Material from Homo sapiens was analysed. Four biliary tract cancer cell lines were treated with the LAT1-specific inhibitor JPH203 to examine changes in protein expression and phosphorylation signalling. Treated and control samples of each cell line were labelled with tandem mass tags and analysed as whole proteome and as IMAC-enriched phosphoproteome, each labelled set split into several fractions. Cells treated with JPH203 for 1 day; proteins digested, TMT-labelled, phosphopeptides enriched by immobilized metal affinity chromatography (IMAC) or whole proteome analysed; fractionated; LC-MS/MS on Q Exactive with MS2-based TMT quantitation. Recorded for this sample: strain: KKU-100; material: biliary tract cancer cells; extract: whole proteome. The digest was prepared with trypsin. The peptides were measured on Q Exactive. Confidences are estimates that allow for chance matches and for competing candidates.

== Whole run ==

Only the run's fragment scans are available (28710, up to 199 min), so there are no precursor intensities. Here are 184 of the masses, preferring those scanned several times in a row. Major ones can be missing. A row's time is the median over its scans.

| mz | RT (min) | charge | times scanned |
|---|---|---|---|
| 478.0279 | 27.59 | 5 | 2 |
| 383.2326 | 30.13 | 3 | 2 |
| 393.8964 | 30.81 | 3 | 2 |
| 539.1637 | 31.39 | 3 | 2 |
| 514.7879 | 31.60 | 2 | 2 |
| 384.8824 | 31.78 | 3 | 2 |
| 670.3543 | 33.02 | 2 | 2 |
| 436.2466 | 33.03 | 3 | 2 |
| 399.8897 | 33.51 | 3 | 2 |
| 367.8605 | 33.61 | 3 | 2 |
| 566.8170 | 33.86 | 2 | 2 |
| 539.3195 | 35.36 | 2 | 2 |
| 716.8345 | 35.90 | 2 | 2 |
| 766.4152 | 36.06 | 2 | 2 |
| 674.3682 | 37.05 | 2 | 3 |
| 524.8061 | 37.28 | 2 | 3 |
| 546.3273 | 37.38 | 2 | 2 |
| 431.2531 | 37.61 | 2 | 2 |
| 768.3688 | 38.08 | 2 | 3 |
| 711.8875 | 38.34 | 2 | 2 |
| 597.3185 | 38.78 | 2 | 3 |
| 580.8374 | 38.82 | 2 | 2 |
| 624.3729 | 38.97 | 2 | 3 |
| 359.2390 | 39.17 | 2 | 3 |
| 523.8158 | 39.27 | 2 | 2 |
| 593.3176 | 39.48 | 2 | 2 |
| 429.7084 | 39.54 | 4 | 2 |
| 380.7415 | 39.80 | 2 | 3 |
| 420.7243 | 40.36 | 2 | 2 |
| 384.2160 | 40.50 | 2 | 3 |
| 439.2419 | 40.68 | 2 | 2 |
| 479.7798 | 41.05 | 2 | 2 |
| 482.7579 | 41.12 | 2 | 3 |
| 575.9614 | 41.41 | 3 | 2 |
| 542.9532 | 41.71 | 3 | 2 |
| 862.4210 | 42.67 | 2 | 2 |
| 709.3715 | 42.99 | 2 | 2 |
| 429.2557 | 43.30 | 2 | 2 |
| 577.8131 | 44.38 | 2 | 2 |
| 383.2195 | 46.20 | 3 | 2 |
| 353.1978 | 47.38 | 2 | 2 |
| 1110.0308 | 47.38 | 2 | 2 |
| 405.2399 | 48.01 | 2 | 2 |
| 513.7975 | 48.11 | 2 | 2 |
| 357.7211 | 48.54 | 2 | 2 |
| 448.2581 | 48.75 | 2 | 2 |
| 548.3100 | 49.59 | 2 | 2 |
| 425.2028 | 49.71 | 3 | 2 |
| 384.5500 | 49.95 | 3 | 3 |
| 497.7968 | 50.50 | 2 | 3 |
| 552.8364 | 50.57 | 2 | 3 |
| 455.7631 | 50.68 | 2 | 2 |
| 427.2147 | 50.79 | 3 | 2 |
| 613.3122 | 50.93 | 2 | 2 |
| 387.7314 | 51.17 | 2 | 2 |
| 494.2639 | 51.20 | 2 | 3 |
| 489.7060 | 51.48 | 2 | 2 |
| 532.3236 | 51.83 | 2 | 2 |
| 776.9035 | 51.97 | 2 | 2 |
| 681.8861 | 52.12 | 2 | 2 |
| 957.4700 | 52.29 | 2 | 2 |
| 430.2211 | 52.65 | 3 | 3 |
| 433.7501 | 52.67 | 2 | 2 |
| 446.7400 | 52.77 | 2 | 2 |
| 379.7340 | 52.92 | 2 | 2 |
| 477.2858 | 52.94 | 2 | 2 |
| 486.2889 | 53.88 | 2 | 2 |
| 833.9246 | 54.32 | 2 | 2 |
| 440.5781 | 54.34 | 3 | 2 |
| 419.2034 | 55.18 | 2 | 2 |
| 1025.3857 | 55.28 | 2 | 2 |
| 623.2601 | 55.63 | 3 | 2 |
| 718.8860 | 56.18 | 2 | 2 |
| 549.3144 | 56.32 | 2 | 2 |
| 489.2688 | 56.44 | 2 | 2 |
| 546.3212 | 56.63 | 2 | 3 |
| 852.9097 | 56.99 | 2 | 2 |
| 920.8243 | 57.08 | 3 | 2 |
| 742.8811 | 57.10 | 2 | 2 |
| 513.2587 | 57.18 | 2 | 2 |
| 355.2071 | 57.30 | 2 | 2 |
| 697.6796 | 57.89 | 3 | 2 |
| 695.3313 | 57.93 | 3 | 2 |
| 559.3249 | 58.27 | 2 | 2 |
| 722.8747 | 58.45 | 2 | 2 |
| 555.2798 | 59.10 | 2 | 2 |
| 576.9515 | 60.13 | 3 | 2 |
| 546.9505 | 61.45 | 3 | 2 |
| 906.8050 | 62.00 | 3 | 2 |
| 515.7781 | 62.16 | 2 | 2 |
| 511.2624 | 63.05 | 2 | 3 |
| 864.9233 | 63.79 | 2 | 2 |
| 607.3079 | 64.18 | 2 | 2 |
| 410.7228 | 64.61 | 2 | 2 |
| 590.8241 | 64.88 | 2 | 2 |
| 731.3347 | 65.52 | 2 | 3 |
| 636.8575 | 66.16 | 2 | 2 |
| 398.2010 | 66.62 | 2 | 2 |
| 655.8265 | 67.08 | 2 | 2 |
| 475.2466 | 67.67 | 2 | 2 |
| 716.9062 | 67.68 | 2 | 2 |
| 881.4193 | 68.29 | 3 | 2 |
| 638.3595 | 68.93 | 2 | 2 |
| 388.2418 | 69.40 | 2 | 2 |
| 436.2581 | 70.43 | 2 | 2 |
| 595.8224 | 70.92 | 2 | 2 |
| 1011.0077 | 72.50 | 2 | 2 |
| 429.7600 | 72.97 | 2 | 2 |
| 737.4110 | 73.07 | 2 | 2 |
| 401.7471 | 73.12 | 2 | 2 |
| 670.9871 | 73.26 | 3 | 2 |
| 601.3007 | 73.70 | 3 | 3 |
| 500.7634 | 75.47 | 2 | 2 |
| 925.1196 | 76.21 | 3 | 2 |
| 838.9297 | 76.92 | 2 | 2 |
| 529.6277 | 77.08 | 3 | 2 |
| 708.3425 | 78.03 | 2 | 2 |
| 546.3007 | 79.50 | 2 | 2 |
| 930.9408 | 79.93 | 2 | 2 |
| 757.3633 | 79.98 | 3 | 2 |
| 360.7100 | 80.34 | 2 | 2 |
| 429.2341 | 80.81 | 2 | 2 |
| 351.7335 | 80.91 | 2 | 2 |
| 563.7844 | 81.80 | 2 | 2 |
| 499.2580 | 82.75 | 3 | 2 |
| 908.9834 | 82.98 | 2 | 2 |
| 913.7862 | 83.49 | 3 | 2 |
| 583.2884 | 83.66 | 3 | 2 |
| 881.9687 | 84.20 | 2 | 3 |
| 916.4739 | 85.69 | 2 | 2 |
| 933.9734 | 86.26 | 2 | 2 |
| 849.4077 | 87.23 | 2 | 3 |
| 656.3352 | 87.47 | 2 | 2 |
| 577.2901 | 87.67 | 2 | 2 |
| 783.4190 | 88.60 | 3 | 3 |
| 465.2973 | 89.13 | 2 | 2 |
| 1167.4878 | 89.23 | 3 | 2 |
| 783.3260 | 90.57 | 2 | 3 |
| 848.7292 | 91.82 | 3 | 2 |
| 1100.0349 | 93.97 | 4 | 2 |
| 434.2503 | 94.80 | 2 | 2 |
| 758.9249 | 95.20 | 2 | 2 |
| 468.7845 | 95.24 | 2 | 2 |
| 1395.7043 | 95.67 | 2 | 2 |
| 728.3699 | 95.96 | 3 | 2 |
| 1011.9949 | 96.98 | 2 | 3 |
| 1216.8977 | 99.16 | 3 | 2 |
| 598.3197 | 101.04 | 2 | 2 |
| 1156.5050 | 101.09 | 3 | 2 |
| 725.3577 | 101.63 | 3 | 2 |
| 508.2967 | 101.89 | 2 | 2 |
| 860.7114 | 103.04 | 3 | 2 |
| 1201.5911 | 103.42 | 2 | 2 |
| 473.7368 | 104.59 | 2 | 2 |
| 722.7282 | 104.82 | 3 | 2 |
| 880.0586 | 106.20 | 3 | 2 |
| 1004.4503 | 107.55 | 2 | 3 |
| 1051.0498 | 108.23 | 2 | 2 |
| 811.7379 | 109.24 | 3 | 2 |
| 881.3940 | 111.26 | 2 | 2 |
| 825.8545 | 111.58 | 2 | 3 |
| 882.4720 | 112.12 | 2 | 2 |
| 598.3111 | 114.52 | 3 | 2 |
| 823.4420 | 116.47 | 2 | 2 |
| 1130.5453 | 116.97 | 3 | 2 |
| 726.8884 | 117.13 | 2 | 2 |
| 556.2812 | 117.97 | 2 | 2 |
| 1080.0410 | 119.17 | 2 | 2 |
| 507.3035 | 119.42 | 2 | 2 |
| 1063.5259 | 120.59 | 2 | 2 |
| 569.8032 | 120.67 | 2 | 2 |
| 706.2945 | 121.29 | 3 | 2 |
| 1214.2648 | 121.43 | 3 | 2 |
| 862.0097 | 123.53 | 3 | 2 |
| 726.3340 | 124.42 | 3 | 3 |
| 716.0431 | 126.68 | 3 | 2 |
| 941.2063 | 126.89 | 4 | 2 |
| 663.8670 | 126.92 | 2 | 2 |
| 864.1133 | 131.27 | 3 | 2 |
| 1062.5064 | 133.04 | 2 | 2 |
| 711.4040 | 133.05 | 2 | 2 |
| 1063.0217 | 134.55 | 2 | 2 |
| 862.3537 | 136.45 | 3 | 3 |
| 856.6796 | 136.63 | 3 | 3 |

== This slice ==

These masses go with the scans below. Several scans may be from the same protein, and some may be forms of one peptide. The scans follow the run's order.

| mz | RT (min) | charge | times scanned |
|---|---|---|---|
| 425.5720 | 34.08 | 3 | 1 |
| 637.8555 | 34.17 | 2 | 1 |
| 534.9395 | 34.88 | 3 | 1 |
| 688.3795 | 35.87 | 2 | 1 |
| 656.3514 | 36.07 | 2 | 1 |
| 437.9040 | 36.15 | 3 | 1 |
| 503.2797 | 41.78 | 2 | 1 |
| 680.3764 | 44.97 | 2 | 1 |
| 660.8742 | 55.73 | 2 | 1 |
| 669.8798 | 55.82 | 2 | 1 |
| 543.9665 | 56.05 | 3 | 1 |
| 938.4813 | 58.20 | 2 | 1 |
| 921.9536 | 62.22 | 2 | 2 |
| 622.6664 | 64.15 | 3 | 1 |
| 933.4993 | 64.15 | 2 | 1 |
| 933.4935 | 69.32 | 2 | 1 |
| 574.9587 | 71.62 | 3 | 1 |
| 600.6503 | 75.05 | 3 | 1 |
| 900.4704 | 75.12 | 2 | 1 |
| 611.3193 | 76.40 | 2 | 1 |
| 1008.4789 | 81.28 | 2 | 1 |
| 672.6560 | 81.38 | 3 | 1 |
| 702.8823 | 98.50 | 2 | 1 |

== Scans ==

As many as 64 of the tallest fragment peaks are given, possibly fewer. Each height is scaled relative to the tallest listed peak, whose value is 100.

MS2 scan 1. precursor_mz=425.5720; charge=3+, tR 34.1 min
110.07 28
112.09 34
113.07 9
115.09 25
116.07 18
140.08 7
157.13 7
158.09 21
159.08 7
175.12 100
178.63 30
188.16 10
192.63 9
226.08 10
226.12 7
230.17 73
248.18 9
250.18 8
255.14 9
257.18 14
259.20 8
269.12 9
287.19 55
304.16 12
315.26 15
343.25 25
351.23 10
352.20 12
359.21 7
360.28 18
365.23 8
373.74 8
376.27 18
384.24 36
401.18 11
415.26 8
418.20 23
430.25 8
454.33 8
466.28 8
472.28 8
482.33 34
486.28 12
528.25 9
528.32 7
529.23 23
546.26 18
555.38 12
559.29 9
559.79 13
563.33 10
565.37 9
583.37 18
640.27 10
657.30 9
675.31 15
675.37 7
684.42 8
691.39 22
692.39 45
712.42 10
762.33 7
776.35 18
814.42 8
Peak assignments:
y1	175.12
y2	304.16
y3	418.20
y4	546.26
y5	675.31
y6	776.35
b1	343.25
b2 2+	250.18
b4 2+	365.23
b6 2+	486.28
y1-NH3	158.09
y3-NH3	401.18
y4-H2O	528.25
y4-NH3	529.23
y5-H2O	657.30
b2-NH3	482.33
b3-NH3	583.37
b4-NH3	712.42
a1	315.26
Imm-R-NH3	112.09
cleaved tag	230.17
Best candidate: [+229.1629]-LRTEQNER, 0.99

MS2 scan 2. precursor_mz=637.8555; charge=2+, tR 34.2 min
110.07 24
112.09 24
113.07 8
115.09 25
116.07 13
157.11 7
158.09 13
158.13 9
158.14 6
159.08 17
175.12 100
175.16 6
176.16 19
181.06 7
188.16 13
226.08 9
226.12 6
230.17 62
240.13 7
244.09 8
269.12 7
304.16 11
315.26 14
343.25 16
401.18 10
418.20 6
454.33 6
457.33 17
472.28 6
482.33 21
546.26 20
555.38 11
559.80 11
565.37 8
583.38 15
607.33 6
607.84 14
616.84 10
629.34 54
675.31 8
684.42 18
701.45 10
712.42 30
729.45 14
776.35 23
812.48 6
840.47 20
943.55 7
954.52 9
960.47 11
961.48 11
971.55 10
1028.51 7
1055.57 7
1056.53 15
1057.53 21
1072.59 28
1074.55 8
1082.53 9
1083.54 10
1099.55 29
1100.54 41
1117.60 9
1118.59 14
Same neutral mass as scan 1, in a different charge state and at about the same time. Recurring here: scan 1's b1, y1, y2, y3, y4, y5 and y6.
Peak assignments:
y1	175.12
y2	304.16
y3	418.20
y4	546.26
y5	675.31
y6	776.35
b1	343.25
b4	729.45
b6	971.55
y1-H2O	157.11
y1-NH3	158.09
y3-NH3	401.18
b2-NH3	482.33
b3-NH3	583.38
b4-NH3	712.42
b5-NH3	840.47
b6-NH3	954.52
a1	315.26
a4	701.45
a6	943.55
precursor-NH3 2+	629.34
Imm-R-NH3	112.09
cleaved tag	230.17
Best candidate: [+229.1629]-LRTEQNER, 0.99

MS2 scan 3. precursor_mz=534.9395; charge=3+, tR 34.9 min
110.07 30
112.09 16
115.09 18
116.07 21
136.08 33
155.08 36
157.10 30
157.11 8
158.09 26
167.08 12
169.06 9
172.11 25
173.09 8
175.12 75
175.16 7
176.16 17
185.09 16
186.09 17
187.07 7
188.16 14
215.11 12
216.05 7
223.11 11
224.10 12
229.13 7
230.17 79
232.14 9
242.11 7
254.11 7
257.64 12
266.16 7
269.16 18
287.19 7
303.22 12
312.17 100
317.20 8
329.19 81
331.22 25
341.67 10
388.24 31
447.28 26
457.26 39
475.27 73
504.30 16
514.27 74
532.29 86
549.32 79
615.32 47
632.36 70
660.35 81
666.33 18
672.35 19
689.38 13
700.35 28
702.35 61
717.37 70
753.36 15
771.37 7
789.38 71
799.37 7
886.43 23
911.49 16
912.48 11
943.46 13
Peak assignments:
y1	175.12
y2	232.14
y3	329.19
y5	514.27
y6	615.32
y7	702.35
y8	789.38
y9	886.43
y10	943.46
b1	331.22
b2	388.24
b3	475.27
b4	532.29
b5	660.35
b6	717.37
y1-H2O	157.11
y1-NH3	158.09
y2-NH3	215.11
y3-NH3	312.17
y8-H2O	771.37
b6-NH3	700.35
a1	303.22
a3	447.28
a4	504.30
a5	632.36
a6	689.38
int GP	155.08
int PS-CO	157.10
int PS-H2O	167.08
int PS	185.09
int GQ	186.09
int GPS-H2O	224.10
int GPS	242.11
Imm-R-NH3	112.09
cleaved tag	230.17
Best candidate: [+229.1629]-TGSGQGPSSTGQPGR, 0.99

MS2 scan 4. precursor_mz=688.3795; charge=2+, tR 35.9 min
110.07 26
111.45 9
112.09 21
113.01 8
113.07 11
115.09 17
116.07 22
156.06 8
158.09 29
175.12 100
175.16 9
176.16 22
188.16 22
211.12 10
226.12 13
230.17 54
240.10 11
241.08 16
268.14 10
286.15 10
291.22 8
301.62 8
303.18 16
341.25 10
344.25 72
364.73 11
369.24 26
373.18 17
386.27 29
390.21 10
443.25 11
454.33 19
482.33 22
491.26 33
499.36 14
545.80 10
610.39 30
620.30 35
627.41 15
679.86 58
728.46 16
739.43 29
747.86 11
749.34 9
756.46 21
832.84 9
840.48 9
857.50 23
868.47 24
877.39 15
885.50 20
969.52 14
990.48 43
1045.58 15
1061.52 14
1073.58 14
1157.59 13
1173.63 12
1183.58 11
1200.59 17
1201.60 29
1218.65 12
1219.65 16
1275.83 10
Peak assignments:
y1	175.12
y2	303.18
y3	390.21
y4	491.26
y5	620.30
y6	749.34
y7	877.39
y8	990.48
b1	386.27
b2	499.36
b3	627.41
b4	756.46
b5	885.50
b5 2+	443.25
b7	1073.58
y1-NH3	158.09
y2-NH3	286.15
y3-NH3	373.18
b2-NH3	482.33
b3-NH3	610.39
b4-NH3	739.43
b5-NH3	868.47
b6-NH3	969.52
a4	728.46
a5	857.50
a7	1045.58
precursor-NH3 2+	679.86
Imm-R-NH3	112.09
cleaved tag	230.17
Best candidate: [+229.1629]-RLQEETSQR, 0.99

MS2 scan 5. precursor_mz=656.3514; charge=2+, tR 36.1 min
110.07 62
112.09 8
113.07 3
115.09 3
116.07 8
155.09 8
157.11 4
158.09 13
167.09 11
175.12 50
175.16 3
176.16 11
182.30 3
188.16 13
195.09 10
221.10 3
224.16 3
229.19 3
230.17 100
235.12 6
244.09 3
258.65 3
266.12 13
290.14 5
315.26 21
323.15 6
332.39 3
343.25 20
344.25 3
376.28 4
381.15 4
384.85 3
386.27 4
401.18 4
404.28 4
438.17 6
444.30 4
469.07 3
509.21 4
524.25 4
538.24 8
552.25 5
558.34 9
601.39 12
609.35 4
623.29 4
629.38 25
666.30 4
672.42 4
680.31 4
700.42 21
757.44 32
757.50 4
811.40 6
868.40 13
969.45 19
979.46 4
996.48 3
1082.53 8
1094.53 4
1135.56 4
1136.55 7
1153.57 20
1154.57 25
Peak assignments:
y1	175.12
y2	290.14
y9	868.40
y10	969.45
b1	343.25
b2	444.30
b4	558.34
b5	629.38
b6	700.42
b7	757.44
y1-H2O	157.11
y1-NH3	158.09
y3-NH3	401.18
y4-NH3	538.24
y6-NH3	666.30
a1	315.26
a5	601.39
a6	672.42
int GH-CO	167.09
int GH	195.09
int QD	244.09
int HQ	266.12
int GHQ	323.15
int HQD	381.15
int GHQD	438.17
Imm-H	110.07
Imm-R-NH3	112.09
cleaved tag	230.17
Best candidate: [+229.1629]-LTGGAAGHQDR, 0.99

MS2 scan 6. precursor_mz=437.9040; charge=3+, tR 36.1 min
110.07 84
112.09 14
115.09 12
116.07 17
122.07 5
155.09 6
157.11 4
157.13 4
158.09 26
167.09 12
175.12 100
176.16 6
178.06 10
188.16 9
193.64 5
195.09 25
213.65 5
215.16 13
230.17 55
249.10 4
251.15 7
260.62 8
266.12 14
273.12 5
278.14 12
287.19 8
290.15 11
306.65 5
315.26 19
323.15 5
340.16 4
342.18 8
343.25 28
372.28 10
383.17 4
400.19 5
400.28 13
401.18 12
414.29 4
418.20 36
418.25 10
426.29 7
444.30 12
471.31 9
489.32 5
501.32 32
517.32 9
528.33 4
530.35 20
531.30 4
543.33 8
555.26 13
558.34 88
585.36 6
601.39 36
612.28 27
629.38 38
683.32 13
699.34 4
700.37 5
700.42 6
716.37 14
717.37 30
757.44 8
The same neutral mass as scan 5, at another charge and at about the same time. Shared peaks include scan 5's b1, b2, b4, b5, b6, b7, y1 and y2.
Peak assignments:
y1	175.12
y2	290.15
y3	418.20
y4	555.26
y4 2+	278.14
y5	612.28
y5 2+	306.65
y6	683.32
b1	343.25
b2	444.30
b3	501.32
b4	558.34
b5	629.38
b6	700.42
b7	757.44
y1-H2O	157.11
y1-NH3	158.09
y2-NH3	273.12
y3-H2O	400.19
y3-NH3	401.18
b2-H2O	426.29
a1	315.26
a4	530.35
a5	601.39
int GH-CO	167.09
int GH	195.09
int HQ	266.12
int GHQ	323.15
Imm-H	110.07
Imm-R-NH3	112.09
cleaved tag	230.17
Best candidate: [+229.1629]-LTGGAAGHQDR, 0.99

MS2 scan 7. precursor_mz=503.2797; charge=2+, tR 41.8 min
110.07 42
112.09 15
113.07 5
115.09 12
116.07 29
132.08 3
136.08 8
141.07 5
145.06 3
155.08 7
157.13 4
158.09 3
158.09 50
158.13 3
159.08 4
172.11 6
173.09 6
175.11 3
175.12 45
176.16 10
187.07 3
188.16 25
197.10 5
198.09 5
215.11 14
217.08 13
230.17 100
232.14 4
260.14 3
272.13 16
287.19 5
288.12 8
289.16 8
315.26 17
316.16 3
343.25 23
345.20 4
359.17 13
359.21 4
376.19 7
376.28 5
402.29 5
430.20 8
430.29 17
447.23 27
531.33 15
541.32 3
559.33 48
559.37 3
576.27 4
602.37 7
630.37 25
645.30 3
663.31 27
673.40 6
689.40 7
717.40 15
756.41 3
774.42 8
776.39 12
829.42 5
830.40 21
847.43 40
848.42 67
Peak assignments:
y1	175.12
y2	232.14
y3	289.16
y4	376.19
y5	447.23
y6	576.27
y7	663.31
b1	343.25
b2	430.29
b3	559.33
b4	630.37
b5	717.40
b6	774.42
y1-NH3	158.09
y2-NH3	215.11
y3-NH3	272.13
y4-NH3	359.17
y5-NH3	430.20
y7-H2O	645.30
b3-H2O	541.32
b6-H2O	756.41
a1	315.26
a2	402.29
a3	531.33
a4	602.37
a5	689.40
int AS-H2O	141.07
int SG	145.06
int AS	159.08
int SE	217.08
int SEA	288.12
Imm-R-NH3	112.09
cleaved tag	230.17
Best candidate: [+229.1629]-LSEASGGR, 0.99

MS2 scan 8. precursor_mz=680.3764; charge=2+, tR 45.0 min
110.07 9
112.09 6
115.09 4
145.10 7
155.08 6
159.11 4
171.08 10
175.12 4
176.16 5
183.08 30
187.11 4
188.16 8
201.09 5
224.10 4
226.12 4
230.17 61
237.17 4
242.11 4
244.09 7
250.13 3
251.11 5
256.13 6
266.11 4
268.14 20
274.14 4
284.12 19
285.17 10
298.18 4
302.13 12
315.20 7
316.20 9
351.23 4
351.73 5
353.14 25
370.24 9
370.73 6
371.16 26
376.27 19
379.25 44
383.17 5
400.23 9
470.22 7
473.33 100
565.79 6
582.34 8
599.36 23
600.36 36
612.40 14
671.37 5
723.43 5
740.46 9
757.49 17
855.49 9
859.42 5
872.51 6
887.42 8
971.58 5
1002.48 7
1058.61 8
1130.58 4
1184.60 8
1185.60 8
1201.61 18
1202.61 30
Peak assignments:
y1	376.27
y2	473.33
y4	757.49
y5	872.51
y6	971.58
y7	1058.61
b2	201.09
b3	302.13
b8	887.42
y3-NH3	612.40
y4-NH3	740.46
y5-NH3	855.49
b2-H2O	183.08
b3-H2O	284.12
b4-H2O	371.16
b5-H2O	470.22
a3	274.14
a8	859.42
precursor-H2O 2+	671.37
Imm-R-NH3	112.09
cleaved tag	230.17
Best candidate: [+42.0106]-SATSVDQRPK[+229.1629], 0.99

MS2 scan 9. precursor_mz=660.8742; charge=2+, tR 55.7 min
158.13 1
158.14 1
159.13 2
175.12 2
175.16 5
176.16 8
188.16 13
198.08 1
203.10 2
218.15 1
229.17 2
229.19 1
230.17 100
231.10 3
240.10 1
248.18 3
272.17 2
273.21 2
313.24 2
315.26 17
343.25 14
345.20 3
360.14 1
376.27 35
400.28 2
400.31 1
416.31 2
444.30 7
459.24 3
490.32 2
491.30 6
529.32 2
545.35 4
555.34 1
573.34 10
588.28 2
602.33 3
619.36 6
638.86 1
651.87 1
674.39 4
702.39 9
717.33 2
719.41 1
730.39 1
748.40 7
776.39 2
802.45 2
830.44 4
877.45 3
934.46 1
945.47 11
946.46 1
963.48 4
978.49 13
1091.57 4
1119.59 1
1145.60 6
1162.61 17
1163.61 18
Peak assignments:
y1	376.27
y2	491.30
y3	619.36
y4	748.40
y5	877.45
y6	978.49
b1	343.25
b2	444.30
b3	573.34
b4	702.39
b5	830.44
b6	945.47
y3-NH3	602.33
y4-H2O	730.39
b3-H2O	555.34
a1	315.26
a2	416.31
a3	545.35
a4	674.39
a5	802.45
precursor-H2O 2+	651.87
int TEE	360.14
cleaved tag	230.17
Best candidate: [+229.1629]-ITEEQDK[+229.1629], 0.99

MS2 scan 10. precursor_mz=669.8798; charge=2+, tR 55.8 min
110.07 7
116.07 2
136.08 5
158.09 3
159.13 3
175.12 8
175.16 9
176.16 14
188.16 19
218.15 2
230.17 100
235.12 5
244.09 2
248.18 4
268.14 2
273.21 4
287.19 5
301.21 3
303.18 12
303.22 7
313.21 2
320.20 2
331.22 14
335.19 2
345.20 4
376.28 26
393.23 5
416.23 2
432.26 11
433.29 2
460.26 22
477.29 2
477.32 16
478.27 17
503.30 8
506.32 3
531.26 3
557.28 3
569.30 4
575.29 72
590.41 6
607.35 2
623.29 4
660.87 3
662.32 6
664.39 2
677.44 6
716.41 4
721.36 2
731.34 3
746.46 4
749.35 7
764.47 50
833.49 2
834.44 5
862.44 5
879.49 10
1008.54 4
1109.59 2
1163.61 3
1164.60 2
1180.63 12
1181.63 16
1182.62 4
Peak assignments:
y1	376.28
y2	477.32
y3	590.41
y4	677.44
y5	764.47
y6	879.49
y7	1008.54
b1	331.22
b2	460.26
b3	575.29
b4	662.32
b5	749.35
b6	862.44
y5-H2O	746.46
b3-H2O	557.28
b5-H2O	731.34
a1	303.22
a2	432.26
a6	834.44
precursor-H2O 2+	660.87
cleaved tag	230.17
Best candidate: [+229.1629]-TEN[+0.9840]SSLTK[+229.1629], 0.99

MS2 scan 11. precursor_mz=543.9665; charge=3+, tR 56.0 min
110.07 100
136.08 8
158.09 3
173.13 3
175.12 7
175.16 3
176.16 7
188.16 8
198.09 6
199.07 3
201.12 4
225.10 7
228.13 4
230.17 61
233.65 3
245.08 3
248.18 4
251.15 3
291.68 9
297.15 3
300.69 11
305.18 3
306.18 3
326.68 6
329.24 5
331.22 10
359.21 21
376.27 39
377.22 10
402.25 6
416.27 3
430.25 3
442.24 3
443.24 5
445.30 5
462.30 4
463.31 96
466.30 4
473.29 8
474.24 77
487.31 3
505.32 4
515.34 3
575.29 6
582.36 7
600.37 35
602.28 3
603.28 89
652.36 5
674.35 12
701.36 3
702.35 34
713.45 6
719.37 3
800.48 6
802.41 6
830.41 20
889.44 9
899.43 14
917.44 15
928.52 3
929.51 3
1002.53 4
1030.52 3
Peak assignments:
y1	376.27
y2	463.31
y3	600.37
y3 2+	300.69
y4	713.45
y5	800.48
b1	359.21
b2	474.24
b3	603.28
b4	702.35
b5	830.41
b6	917.44
b7	1030.52
y2-H2O	445.30
y3-H2O	582.36
y3-H2O 2+	291.68
b6-H2O	899.43
a1	331.22
a3	575.29
a4	674.35
a5	802.41
a6	889.44
a7	1002.53
int SL-CO	173.13
int SL	201.12
int HS	225.10
int VQ	228.13
int N[+0.9840]E	245.08
int LH	251.15
Imm-H	110.07
cleaved tag	230.17
Best candidate: [+229.1629]-EN[+0.9840]EVQSLHSK[+229.1629], 0.99

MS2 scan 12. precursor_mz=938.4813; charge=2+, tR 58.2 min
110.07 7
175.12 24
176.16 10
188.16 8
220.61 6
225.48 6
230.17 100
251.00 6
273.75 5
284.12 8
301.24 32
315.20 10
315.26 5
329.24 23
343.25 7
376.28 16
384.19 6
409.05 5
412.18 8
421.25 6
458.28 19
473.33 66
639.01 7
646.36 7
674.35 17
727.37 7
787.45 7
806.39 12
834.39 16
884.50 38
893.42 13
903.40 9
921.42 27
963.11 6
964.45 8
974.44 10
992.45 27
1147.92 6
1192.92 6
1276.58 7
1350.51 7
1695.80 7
Peak assignments:
y1	376.28
y2	473.33
y5	787.45
y6	884.50
b1	329.24
b2	458.28
b4	674.35
b5	834.39
b6	921.42
b7	992.45
b6-H2O	903.40
b7-H2O	974.44
a1	301.24
a4	646.36
a5	806.39
a6	893.42
a7	964.45
int PGE	284.12
int PGEQ	412.18
cleaved tag	230.17
Best candidate: [+229.1629]-VESEC[+57.0215]SAPGEQPK[+229.1629], 0.99

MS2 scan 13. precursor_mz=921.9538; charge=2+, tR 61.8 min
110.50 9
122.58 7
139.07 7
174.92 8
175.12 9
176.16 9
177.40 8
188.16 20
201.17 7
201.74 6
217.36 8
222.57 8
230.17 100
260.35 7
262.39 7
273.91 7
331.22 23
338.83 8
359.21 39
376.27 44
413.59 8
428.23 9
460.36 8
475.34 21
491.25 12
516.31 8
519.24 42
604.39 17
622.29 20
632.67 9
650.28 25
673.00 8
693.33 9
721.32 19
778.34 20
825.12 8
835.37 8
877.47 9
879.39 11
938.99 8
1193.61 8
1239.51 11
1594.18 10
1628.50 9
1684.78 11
Peak assignments:
y1	376.27
y2	475.34
y3	604.39
y6	877.47
y10	1193.61
b1	359.21
b2	519.24
b3	650.28
b4	721.32
b5	778.34
b6	879.39
b10	1239.51
a1	331.22
a2	491.25
a3	622.29
a4	693.33
cleaved tag	230.17
Best candidate: [+229.1629]-EC[+57.0215]MAGTSGSEEVK[+229.1629], 0.99

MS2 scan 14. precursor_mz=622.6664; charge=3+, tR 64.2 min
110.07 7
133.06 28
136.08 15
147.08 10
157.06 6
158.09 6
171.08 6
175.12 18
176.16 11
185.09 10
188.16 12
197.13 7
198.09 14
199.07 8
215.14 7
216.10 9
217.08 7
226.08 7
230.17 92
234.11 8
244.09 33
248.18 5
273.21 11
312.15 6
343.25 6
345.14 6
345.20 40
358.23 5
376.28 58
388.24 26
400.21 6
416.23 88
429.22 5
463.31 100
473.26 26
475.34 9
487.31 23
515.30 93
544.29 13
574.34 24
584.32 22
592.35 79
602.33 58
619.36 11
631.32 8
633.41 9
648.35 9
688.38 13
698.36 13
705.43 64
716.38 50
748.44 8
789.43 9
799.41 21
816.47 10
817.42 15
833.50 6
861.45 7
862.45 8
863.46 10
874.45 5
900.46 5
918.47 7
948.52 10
Peak assignments:
y1	376.28
y2	463.31
y3	592.35
y4	705.43
y5	833.50
y6	948.52
b1	345.20
b2	416.23
b3	515.30
b4	602.33
b5	716.38
b6	817.42
b7	918.47
y3-H2O	574.34
y5-NH3	816.47
b4-H2O	584.32
b5-H2O	698.36
b6-H2O	799.41
b7-H2O	900.46
a2	388.24
a3	487.31
a5	688.38
a6	789.43
int NT-H2O	198.09
int TN[+0.9840]-H2O	199.07
int NT	216.10
int TN[+0.9840]	217.08
int N[+0.9840]Q	244.09
int TN[+0.9840]Q	345.14
cleaved tag	230.17
Best candidate: [+229.1629]-DAVSNTTN[+0.9840]QLESK[+229.1629], 0.90; else [+229.1629]-DAVSNTTNQ[+0.9840]LESK[+229.1629], 0.05

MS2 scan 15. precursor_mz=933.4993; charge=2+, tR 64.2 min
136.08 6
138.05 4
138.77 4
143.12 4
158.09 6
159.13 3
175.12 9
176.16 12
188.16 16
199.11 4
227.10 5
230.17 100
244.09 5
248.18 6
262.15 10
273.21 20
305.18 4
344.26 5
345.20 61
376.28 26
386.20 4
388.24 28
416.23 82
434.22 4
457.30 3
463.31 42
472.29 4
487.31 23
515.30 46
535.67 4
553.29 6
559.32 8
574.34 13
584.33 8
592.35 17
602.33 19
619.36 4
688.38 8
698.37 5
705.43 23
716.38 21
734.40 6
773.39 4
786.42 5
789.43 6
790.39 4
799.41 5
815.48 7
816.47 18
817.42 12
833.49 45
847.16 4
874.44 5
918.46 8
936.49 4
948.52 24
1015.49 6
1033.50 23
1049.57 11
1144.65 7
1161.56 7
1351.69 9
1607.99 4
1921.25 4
Same neutral mass as scan 14, at another charge and at about the same time. The peaks in common include scan 14's b6, b7, y1, y2, y3, y4, y5 and y6.
Peak assignments:
y1	376.28
y2	463.31
y3	592.35
y4	705.43
y5	833.49
y6	948.52
y7	1049.57
y10	1351.69
b1	345.20
b2	416.23
b3	515.30
b4	602.33
b5	716.38
b6	817.42
b7	918.46
b8	1033.50
b9	1161.56
y3-H2O	574.34
y5-H2O	815.48
y5-NH3	816.47
b4-H2O	584.33
b5-H2O	698.37
b6-H2O	799.41
b8-H2O	1015.49
a2	388.24
a3	487.31
a5	688.38
a6	789.43
int N[+0.9840]Q	244.09
cleaved tag	230.17
Best candidate: [+229.1629]-DAVSNTTN[+0.9840]QLESK[+229.1629], 0.99

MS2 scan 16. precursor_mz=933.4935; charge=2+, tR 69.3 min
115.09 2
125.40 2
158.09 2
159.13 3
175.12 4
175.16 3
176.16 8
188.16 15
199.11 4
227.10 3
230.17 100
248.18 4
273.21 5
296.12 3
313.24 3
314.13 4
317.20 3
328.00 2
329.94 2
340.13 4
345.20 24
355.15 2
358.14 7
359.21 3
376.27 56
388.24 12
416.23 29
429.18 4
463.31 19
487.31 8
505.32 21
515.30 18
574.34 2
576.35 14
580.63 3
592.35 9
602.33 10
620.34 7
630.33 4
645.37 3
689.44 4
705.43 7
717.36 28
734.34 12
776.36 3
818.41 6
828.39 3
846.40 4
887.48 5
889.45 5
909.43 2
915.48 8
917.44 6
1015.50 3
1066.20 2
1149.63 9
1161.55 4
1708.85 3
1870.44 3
The same neutral mass as scan 14, at another charge, but 5 min later. A modification may sit on another residue here, which would move the fragments between the two sites. The peaks in common include that scan's b1, b2, b3, b4, y1, y2, y3 and y4.
Peak assignments:
y1	376.27
y2	463.31
y3	592.35
y4	705.43
y8	1149.63
b1	345.20
b2	416.23
b3	515.30
b4	602.33
b5	717.36
b6	818.41
b9	1161.55
y3-H2O	574.34
a1	317.20
a2	388.24
a3	487.31
cleaved tag	230.17
Best candidate: [+229.1629]-DAVSN[+0.9840]TTNQLESK[+229.1629], 0.99

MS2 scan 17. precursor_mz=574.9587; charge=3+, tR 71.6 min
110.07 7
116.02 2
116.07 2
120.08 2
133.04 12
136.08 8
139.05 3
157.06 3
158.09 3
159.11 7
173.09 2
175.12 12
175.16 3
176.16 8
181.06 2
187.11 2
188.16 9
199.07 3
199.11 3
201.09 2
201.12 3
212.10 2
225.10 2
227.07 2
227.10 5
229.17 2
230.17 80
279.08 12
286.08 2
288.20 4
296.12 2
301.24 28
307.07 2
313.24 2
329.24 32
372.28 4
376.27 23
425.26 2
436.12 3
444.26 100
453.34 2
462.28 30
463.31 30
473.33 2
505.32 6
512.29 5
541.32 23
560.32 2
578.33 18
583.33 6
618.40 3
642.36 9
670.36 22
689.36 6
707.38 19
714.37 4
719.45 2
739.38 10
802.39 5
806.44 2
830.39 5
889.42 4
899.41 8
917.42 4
Peak assignments:
y1	376.27
y2	463.31
y3	578.33
y4	707.38
y5	806.44
b1	329.24
b2	444.26
b3	541.32
b4	670.36
b5	830.39
b6	917.42
y3-H2O	560.32
y4-H2O	689.36
b6-H2O	899.41
a1	301.24
a4	642.36
a5	802.39
a6	889.42
int SV-CO	159.11
int SV	187.11
int PE-CO	199.11
int PE	227.10
Imm-C(cam)	133.04
cleaved tag	230.17
Best candidate: [+229.1629]-VDPEC[+57.0215]SVEDSK[+229.1629], 0.99

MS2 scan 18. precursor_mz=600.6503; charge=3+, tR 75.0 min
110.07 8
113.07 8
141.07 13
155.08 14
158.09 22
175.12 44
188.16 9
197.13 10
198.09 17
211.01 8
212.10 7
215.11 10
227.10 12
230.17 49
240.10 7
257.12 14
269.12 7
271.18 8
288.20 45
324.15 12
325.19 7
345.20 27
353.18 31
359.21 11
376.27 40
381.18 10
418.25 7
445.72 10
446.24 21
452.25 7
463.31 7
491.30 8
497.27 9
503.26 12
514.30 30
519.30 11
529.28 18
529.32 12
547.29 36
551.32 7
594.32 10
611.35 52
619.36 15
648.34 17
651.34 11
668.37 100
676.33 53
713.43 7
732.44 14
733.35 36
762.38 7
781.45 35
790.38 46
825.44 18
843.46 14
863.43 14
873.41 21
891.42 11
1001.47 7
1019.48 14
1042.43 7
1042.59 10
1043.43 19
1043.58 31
Peak assignments:
y1	175.12
y2	288.20
y4	514.30
y5	611.35
y6	668.37
y7	781.45
b1	345.20
b2	446.24
b3	547.29
b4	676.33
b5	733.35
b6	790.38
b7	891.42
b8	1019.48
y1-NH3	158.09
y2-NH3	271.18
y4-NH3	497.27
y5-NH3	594.32
y6-NH3	651.34
b3-H2O	529.28
b7-H2O	873.41
b8-H2O	1001.47
a2	418.25
a3	519.30
a4	648.34
a6	762.38
a7	863.43
int GP	155.08
int PE	227.10
int PPE	324.15
int GPPE	381.18
cleaved tag	230.17
Best candidate: [+229.1629]-DTTEGGTQIGPPEIR, 0.99

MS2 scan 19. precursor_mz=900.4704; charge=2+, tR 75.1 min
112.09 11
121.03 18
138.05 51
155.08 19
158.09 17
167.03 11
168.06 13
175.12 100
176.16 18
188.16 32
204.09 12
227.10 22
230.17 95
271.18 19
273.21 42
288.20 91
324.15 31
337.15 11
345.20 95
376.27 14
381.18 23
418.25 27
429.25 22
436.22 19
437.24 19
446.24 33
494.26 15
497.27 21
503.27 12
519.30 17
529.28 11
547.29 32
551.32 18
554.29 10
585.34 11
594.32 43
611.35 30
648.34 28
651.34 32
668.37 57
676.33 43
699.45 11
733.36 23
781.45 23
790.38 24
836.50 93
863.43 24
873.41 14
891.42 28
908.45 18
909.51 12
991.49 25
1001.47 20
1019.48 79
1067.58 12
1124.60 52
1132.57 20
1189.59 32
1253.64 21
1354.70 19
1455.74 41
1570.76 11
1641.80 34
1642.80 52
Same neutral mass as scan 18, in a different charge state and at about the same time. Shared peaks include scan 18's b6, b7, b8, y1, y2, y5, y6 and y7.
Peak assignments:
y1	175.12
y2	288.20
y5	611.35
y6	668.37
y7	781.45
y8	909.51
y10	1067.58
y11	1124.60
y12	1253.64
y13	1354.70
y14	1455.74
b1	345.20
b2	446.24
b3	547.29
b4	676.33
b5	733.36
b6	790.38
b7	891.42
b8	1019.48
b9	1132.57
b10	1189.59
y1-NH3	158.09
y2-NH3	271.18
y4-NH3	497.27
y5-NH3	594.32
y6-NH3	651.34
y11-NH3 2+	554.29
b3-H2O	529.28
b7-H2O	873.41
b8-H2O	1001.47
a2	418.25
a3	519.30
a4	648.34
a7	863.43
a8	991.49
int GP	155.08
int PE	227.10
int PPE	324.15
int GPPE	381.18
int PPEI	437.24
Imm-R-NH3	112.09
cleaved tag	230.17
Best candidate: [+229.1629]-DTTEGGTQIGPPEIR, 0.99

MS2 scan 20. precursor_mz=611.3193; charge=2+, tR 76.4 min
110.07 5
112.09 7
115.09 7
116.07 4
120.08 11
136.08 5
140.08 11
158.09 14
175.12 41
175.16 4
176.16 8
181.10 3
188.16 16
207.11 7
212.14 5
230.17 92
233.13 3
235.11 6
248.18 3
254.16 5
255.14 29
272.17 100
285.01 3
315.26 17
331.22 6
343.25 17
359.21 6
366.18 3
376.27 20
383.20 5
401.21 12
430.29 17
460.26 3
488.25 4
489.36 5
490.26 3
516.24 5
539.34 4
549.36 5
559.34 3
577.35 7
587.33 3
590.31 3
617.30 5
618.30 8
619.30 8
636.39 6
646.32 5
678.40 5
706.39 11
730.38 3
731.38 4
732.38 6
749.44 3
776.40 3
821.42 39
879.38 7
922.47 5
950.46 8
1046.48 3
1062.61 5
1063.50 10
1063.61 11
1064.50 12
Peak assignments:
y1	175.12
y2	272.17
y3	401.21
y4	516.24
y7	879.38
b1	343.25
b2	430.29
b3	577.35
b4	706.39
b5	821.42
b6	950.46
y1-NH3	158.09
y2-H2O	254.16
y2-NH3	255.14
y3-H2O	383.20
b3-H2O	559.34
a1	315.26
a3	549.36
a4	678.40
a6	922.47
int SF-CO	207.11
int SF	235.11
Imm-R-NH3	112.09
Imm-F	120.08
cleaved tag	230.17
Best candidate: [+229.1629]-ISFEDEPR, 0.99

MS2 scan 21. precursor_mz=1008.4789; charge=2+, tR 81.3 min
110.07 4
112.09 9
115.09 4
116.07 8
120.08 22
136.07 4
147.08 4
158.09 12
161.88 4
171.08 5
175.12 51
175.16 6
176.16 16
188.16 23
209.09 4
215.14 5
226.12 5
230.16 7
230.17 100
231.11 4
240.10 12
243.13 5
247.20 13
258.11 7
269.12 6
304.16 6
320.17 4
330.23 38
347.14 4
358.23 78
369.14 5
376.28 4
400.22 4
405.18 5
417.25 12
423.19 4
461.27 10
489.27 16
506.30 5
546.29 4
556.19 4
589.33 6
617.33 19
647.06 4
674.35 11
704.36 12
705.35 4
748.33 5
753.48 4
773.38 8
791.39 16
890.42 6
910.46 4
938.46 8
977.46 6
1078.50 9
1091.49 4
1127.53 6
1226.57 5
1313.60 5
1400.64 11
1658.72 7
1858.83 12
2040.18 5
Peak assignments:
y1	175.12
y2	304.16
y3	417.25
y4	546.29
y5	674.35
y7	890.42
y8	977.46
y9	1078.50
y14	1658.72
b1	358.23
b2	489.27
b3	617.33
b4	704.36
b5	791.39
b6	938.46
y1-NH3	158.09
y3-NH3	400.22
b5-H2O	773.38
a1	330.23
a2	461.27
a3	589.33
a6	910.46
int EL-CO	215.14
int EQ-H2O	240.10
int EL	243.13
int EQ	258.11
int MQS	347.14
int SSFT	423.19
Imm-R-NH3	112.09
Imm-F	120.08
cleaved tag	230.17
Best candidate: [+229.1629]-QMQSSFTSSEQELER, 0.99

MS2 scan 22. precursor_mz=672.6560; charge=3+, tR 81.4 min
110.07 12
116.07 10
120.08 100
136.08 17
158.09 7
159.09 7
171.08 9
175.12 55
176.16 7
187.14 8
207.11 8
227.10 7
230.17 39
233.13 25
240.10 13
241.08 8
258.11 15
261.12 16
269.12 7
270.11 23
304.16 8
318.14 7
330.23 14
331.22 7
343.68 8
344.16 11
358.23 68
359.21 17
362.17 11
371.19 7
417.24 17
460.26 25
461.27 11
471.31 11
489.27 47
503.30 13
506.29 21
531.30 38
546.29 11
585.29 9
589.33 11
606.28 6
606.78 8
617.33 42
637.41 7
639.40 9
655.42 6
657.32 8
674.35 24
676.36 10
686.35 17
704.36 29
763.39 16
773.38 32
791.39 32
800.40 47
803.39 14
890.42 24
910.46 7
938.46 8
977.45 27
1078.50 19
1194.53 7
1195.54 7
Same neutral mass as scan 21, at another charge and at about the same time. The peaks in common include that scan's y1, y2, y3, y4, y5, y7, y8 and y9.
Peak assignments:
y1	175.12
y2	304.16
y3	417.24
y4	546.29
y5	674.35
y6	803.39
y7	890.42
y8	977.45
y9	1078.50
b1	358.23
b2	489.27
b3	617.33
b4	704.36
b5	791.39
b6	938.46
y1-NH3	158.09
y5-NH3	657.32
b4-H2O	686.35
b5-H2O	773.38
a1	330.23
a2	461.27
a3	589.33
a4	676.36
a5	763.39
a6	910.46
int EQ-H2O	240.10
int EQ	258.11
int QEL	371.19
Imm-F	120.08
cleaved tag	230.17
Best candidate: [+229.1629]-QMQSSFTSSEQELER, 0.99

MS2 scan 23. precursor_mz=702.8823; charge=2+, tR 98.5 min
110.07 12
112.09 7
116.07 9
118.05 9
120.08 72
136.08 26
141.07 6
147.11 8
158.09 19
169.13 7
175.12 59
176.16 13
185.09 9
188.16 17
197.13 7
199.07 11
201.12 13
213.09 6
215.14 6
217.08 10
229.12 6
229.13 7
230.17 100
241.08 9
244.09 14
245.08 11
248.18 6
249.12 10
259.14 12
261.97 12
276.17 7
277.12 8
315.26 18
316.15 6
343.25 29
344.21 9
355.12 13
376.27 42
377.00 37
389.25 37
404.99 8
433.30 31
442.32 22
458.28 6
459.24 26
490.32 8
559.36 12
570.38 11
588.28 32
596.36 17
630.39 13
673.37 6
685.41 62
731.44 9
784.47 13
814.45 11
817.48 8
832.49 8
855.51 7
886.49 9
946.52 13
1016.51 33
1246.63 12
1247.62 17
Peak assignments:
y1	175.12
y2	276.17
y3	389.25
y7	817.48
y8	946.52
b1	344.21
b2	459.24
b3	588.28
b5	814.45
b7	1016.51
y1-NH3	158.09
y2-NH3	259.14
int LSD	316.15
Imm-R-NH3	112.09
cleaved tag	230.17
Best candidate: [+229.1629]-NDELLSDLTR, 0.99

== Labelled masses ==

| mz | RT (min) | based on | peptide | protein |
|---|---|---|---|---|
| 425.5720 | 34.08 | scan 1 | [+229.1629]-LRTEQNER | KTN1 |
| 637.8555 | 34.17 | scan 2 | [+229.1629]-LRTEQNER | KTN1 |
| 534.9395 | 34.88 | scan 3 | [+229.1629]-TGSGQGPSSTGQPGR | AHNAK2 |
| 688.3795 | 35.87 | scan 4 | [+229.1629]-RLQEETSQR | PHLDB2 |
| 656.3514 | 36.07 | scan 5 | [+229.1629]-LTGGAAGHQDR | LYPD3 |
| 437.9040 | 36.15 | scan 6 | [+229.1629]-LTGGAAGHQDR | LYPD3 |
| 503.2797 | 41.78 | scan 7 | [+229.1629]-LSEASGGR | ZC3H15 |
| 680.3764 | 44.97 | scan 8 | [+42.0106]-SATSVDQRPK[+229.1629] | YTHDF3 |
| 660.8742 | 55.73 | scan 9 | [+229.1629]-ITEEQDK[+229.1629] | AHNAK2 |
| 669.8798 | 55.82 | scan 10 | [+229.1629]-TEN[+0.9840]SSLTK[+229.1629] | KTN1 |
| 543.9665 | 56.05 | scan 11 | [+229.1629]-EN[+0.9840]EVQSLHSK[+229.1629] | KTN1 |
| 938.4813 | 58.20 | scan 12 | [+229.1629]-VESEC[+57.0215]SAPGEQPK[+229.1629] | SLC4A7 |
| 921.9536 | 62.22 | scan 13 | [+229.1629]-EC[+57.0215]MAGTSGSEEVK[+229.1629] | KTN1 |
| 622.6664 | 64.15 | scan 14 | [+229.1629]-DAVSNTTN[+0.9840]QLESK[+229.1629] (site uncertain) | KTN1 |
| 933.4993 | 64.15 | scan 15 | [+229.1629]-DAVSNTTN[+0.9840]QLESK[+229.1629] | KTN1 |
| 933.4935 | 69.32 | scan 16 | [+229.1629]-DAVSN[+0.9840]TTNQLESK[+229.1629] | KTN1 |
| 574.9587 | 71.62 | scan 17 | [+229.1629]-VDPEC[+57.0215]SVEDSK[+229.1629] | AHNAK2 |
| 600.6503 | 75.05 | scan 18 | [+229.1629]-DTTEGGTQIGPPEIR | AHNAK2 |
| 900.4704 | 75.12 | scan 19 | [+229.1629]-DTTEGGTQIGPPEIR | AHNAK2 |
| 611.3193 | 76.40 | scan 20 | [+229.1629]-ISFEDEPR | SLC4A7 |
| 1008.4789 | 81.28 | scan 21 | [+229.1629]-QMQSSFTSSEQELER | KTN1 |
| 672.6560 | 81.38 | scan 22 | [+229.1629]-QMQSSFTSSEQELER | KTN1 |
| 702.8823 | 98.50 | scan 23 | [+229.1629]-NDELLSDLTR | PHLDB2 |

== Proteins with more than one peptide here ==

- Scans 1, 2, 10, 11, 13, 14, 15, 16, 21 and 22: 6 peptides of Kinectin (KTN1, Q86UP2). These scans cover residues 431-443, 526-535, 770-777, 1104-1116, 1177-1191 and 1269-1276 of its 1357 residues.
- Scans 3, 9, 17, 18 and 19: 4 peptides of Protein AHNAK2 (AHNAK2, Q8IVF2). These scans cover residues 330-344, 469-483, 565-571 and 4975-4985 of its 5795 residues.
- Scans 4 and 23: 2 peptides of Pleckstrin homology-like domain family B member 2 (PHLDB2, Q86SQ0). These scans cover residues 540-549 and 1080-1088 of its 1253 residues.
- Scans 12 and 20: 2 peptides of Sodium bicarbonate cotransporter 3 (SLC4A7, Q9Y6M7). These scans cover residues 989-1001 and 1197-1204 of its 1214 residues.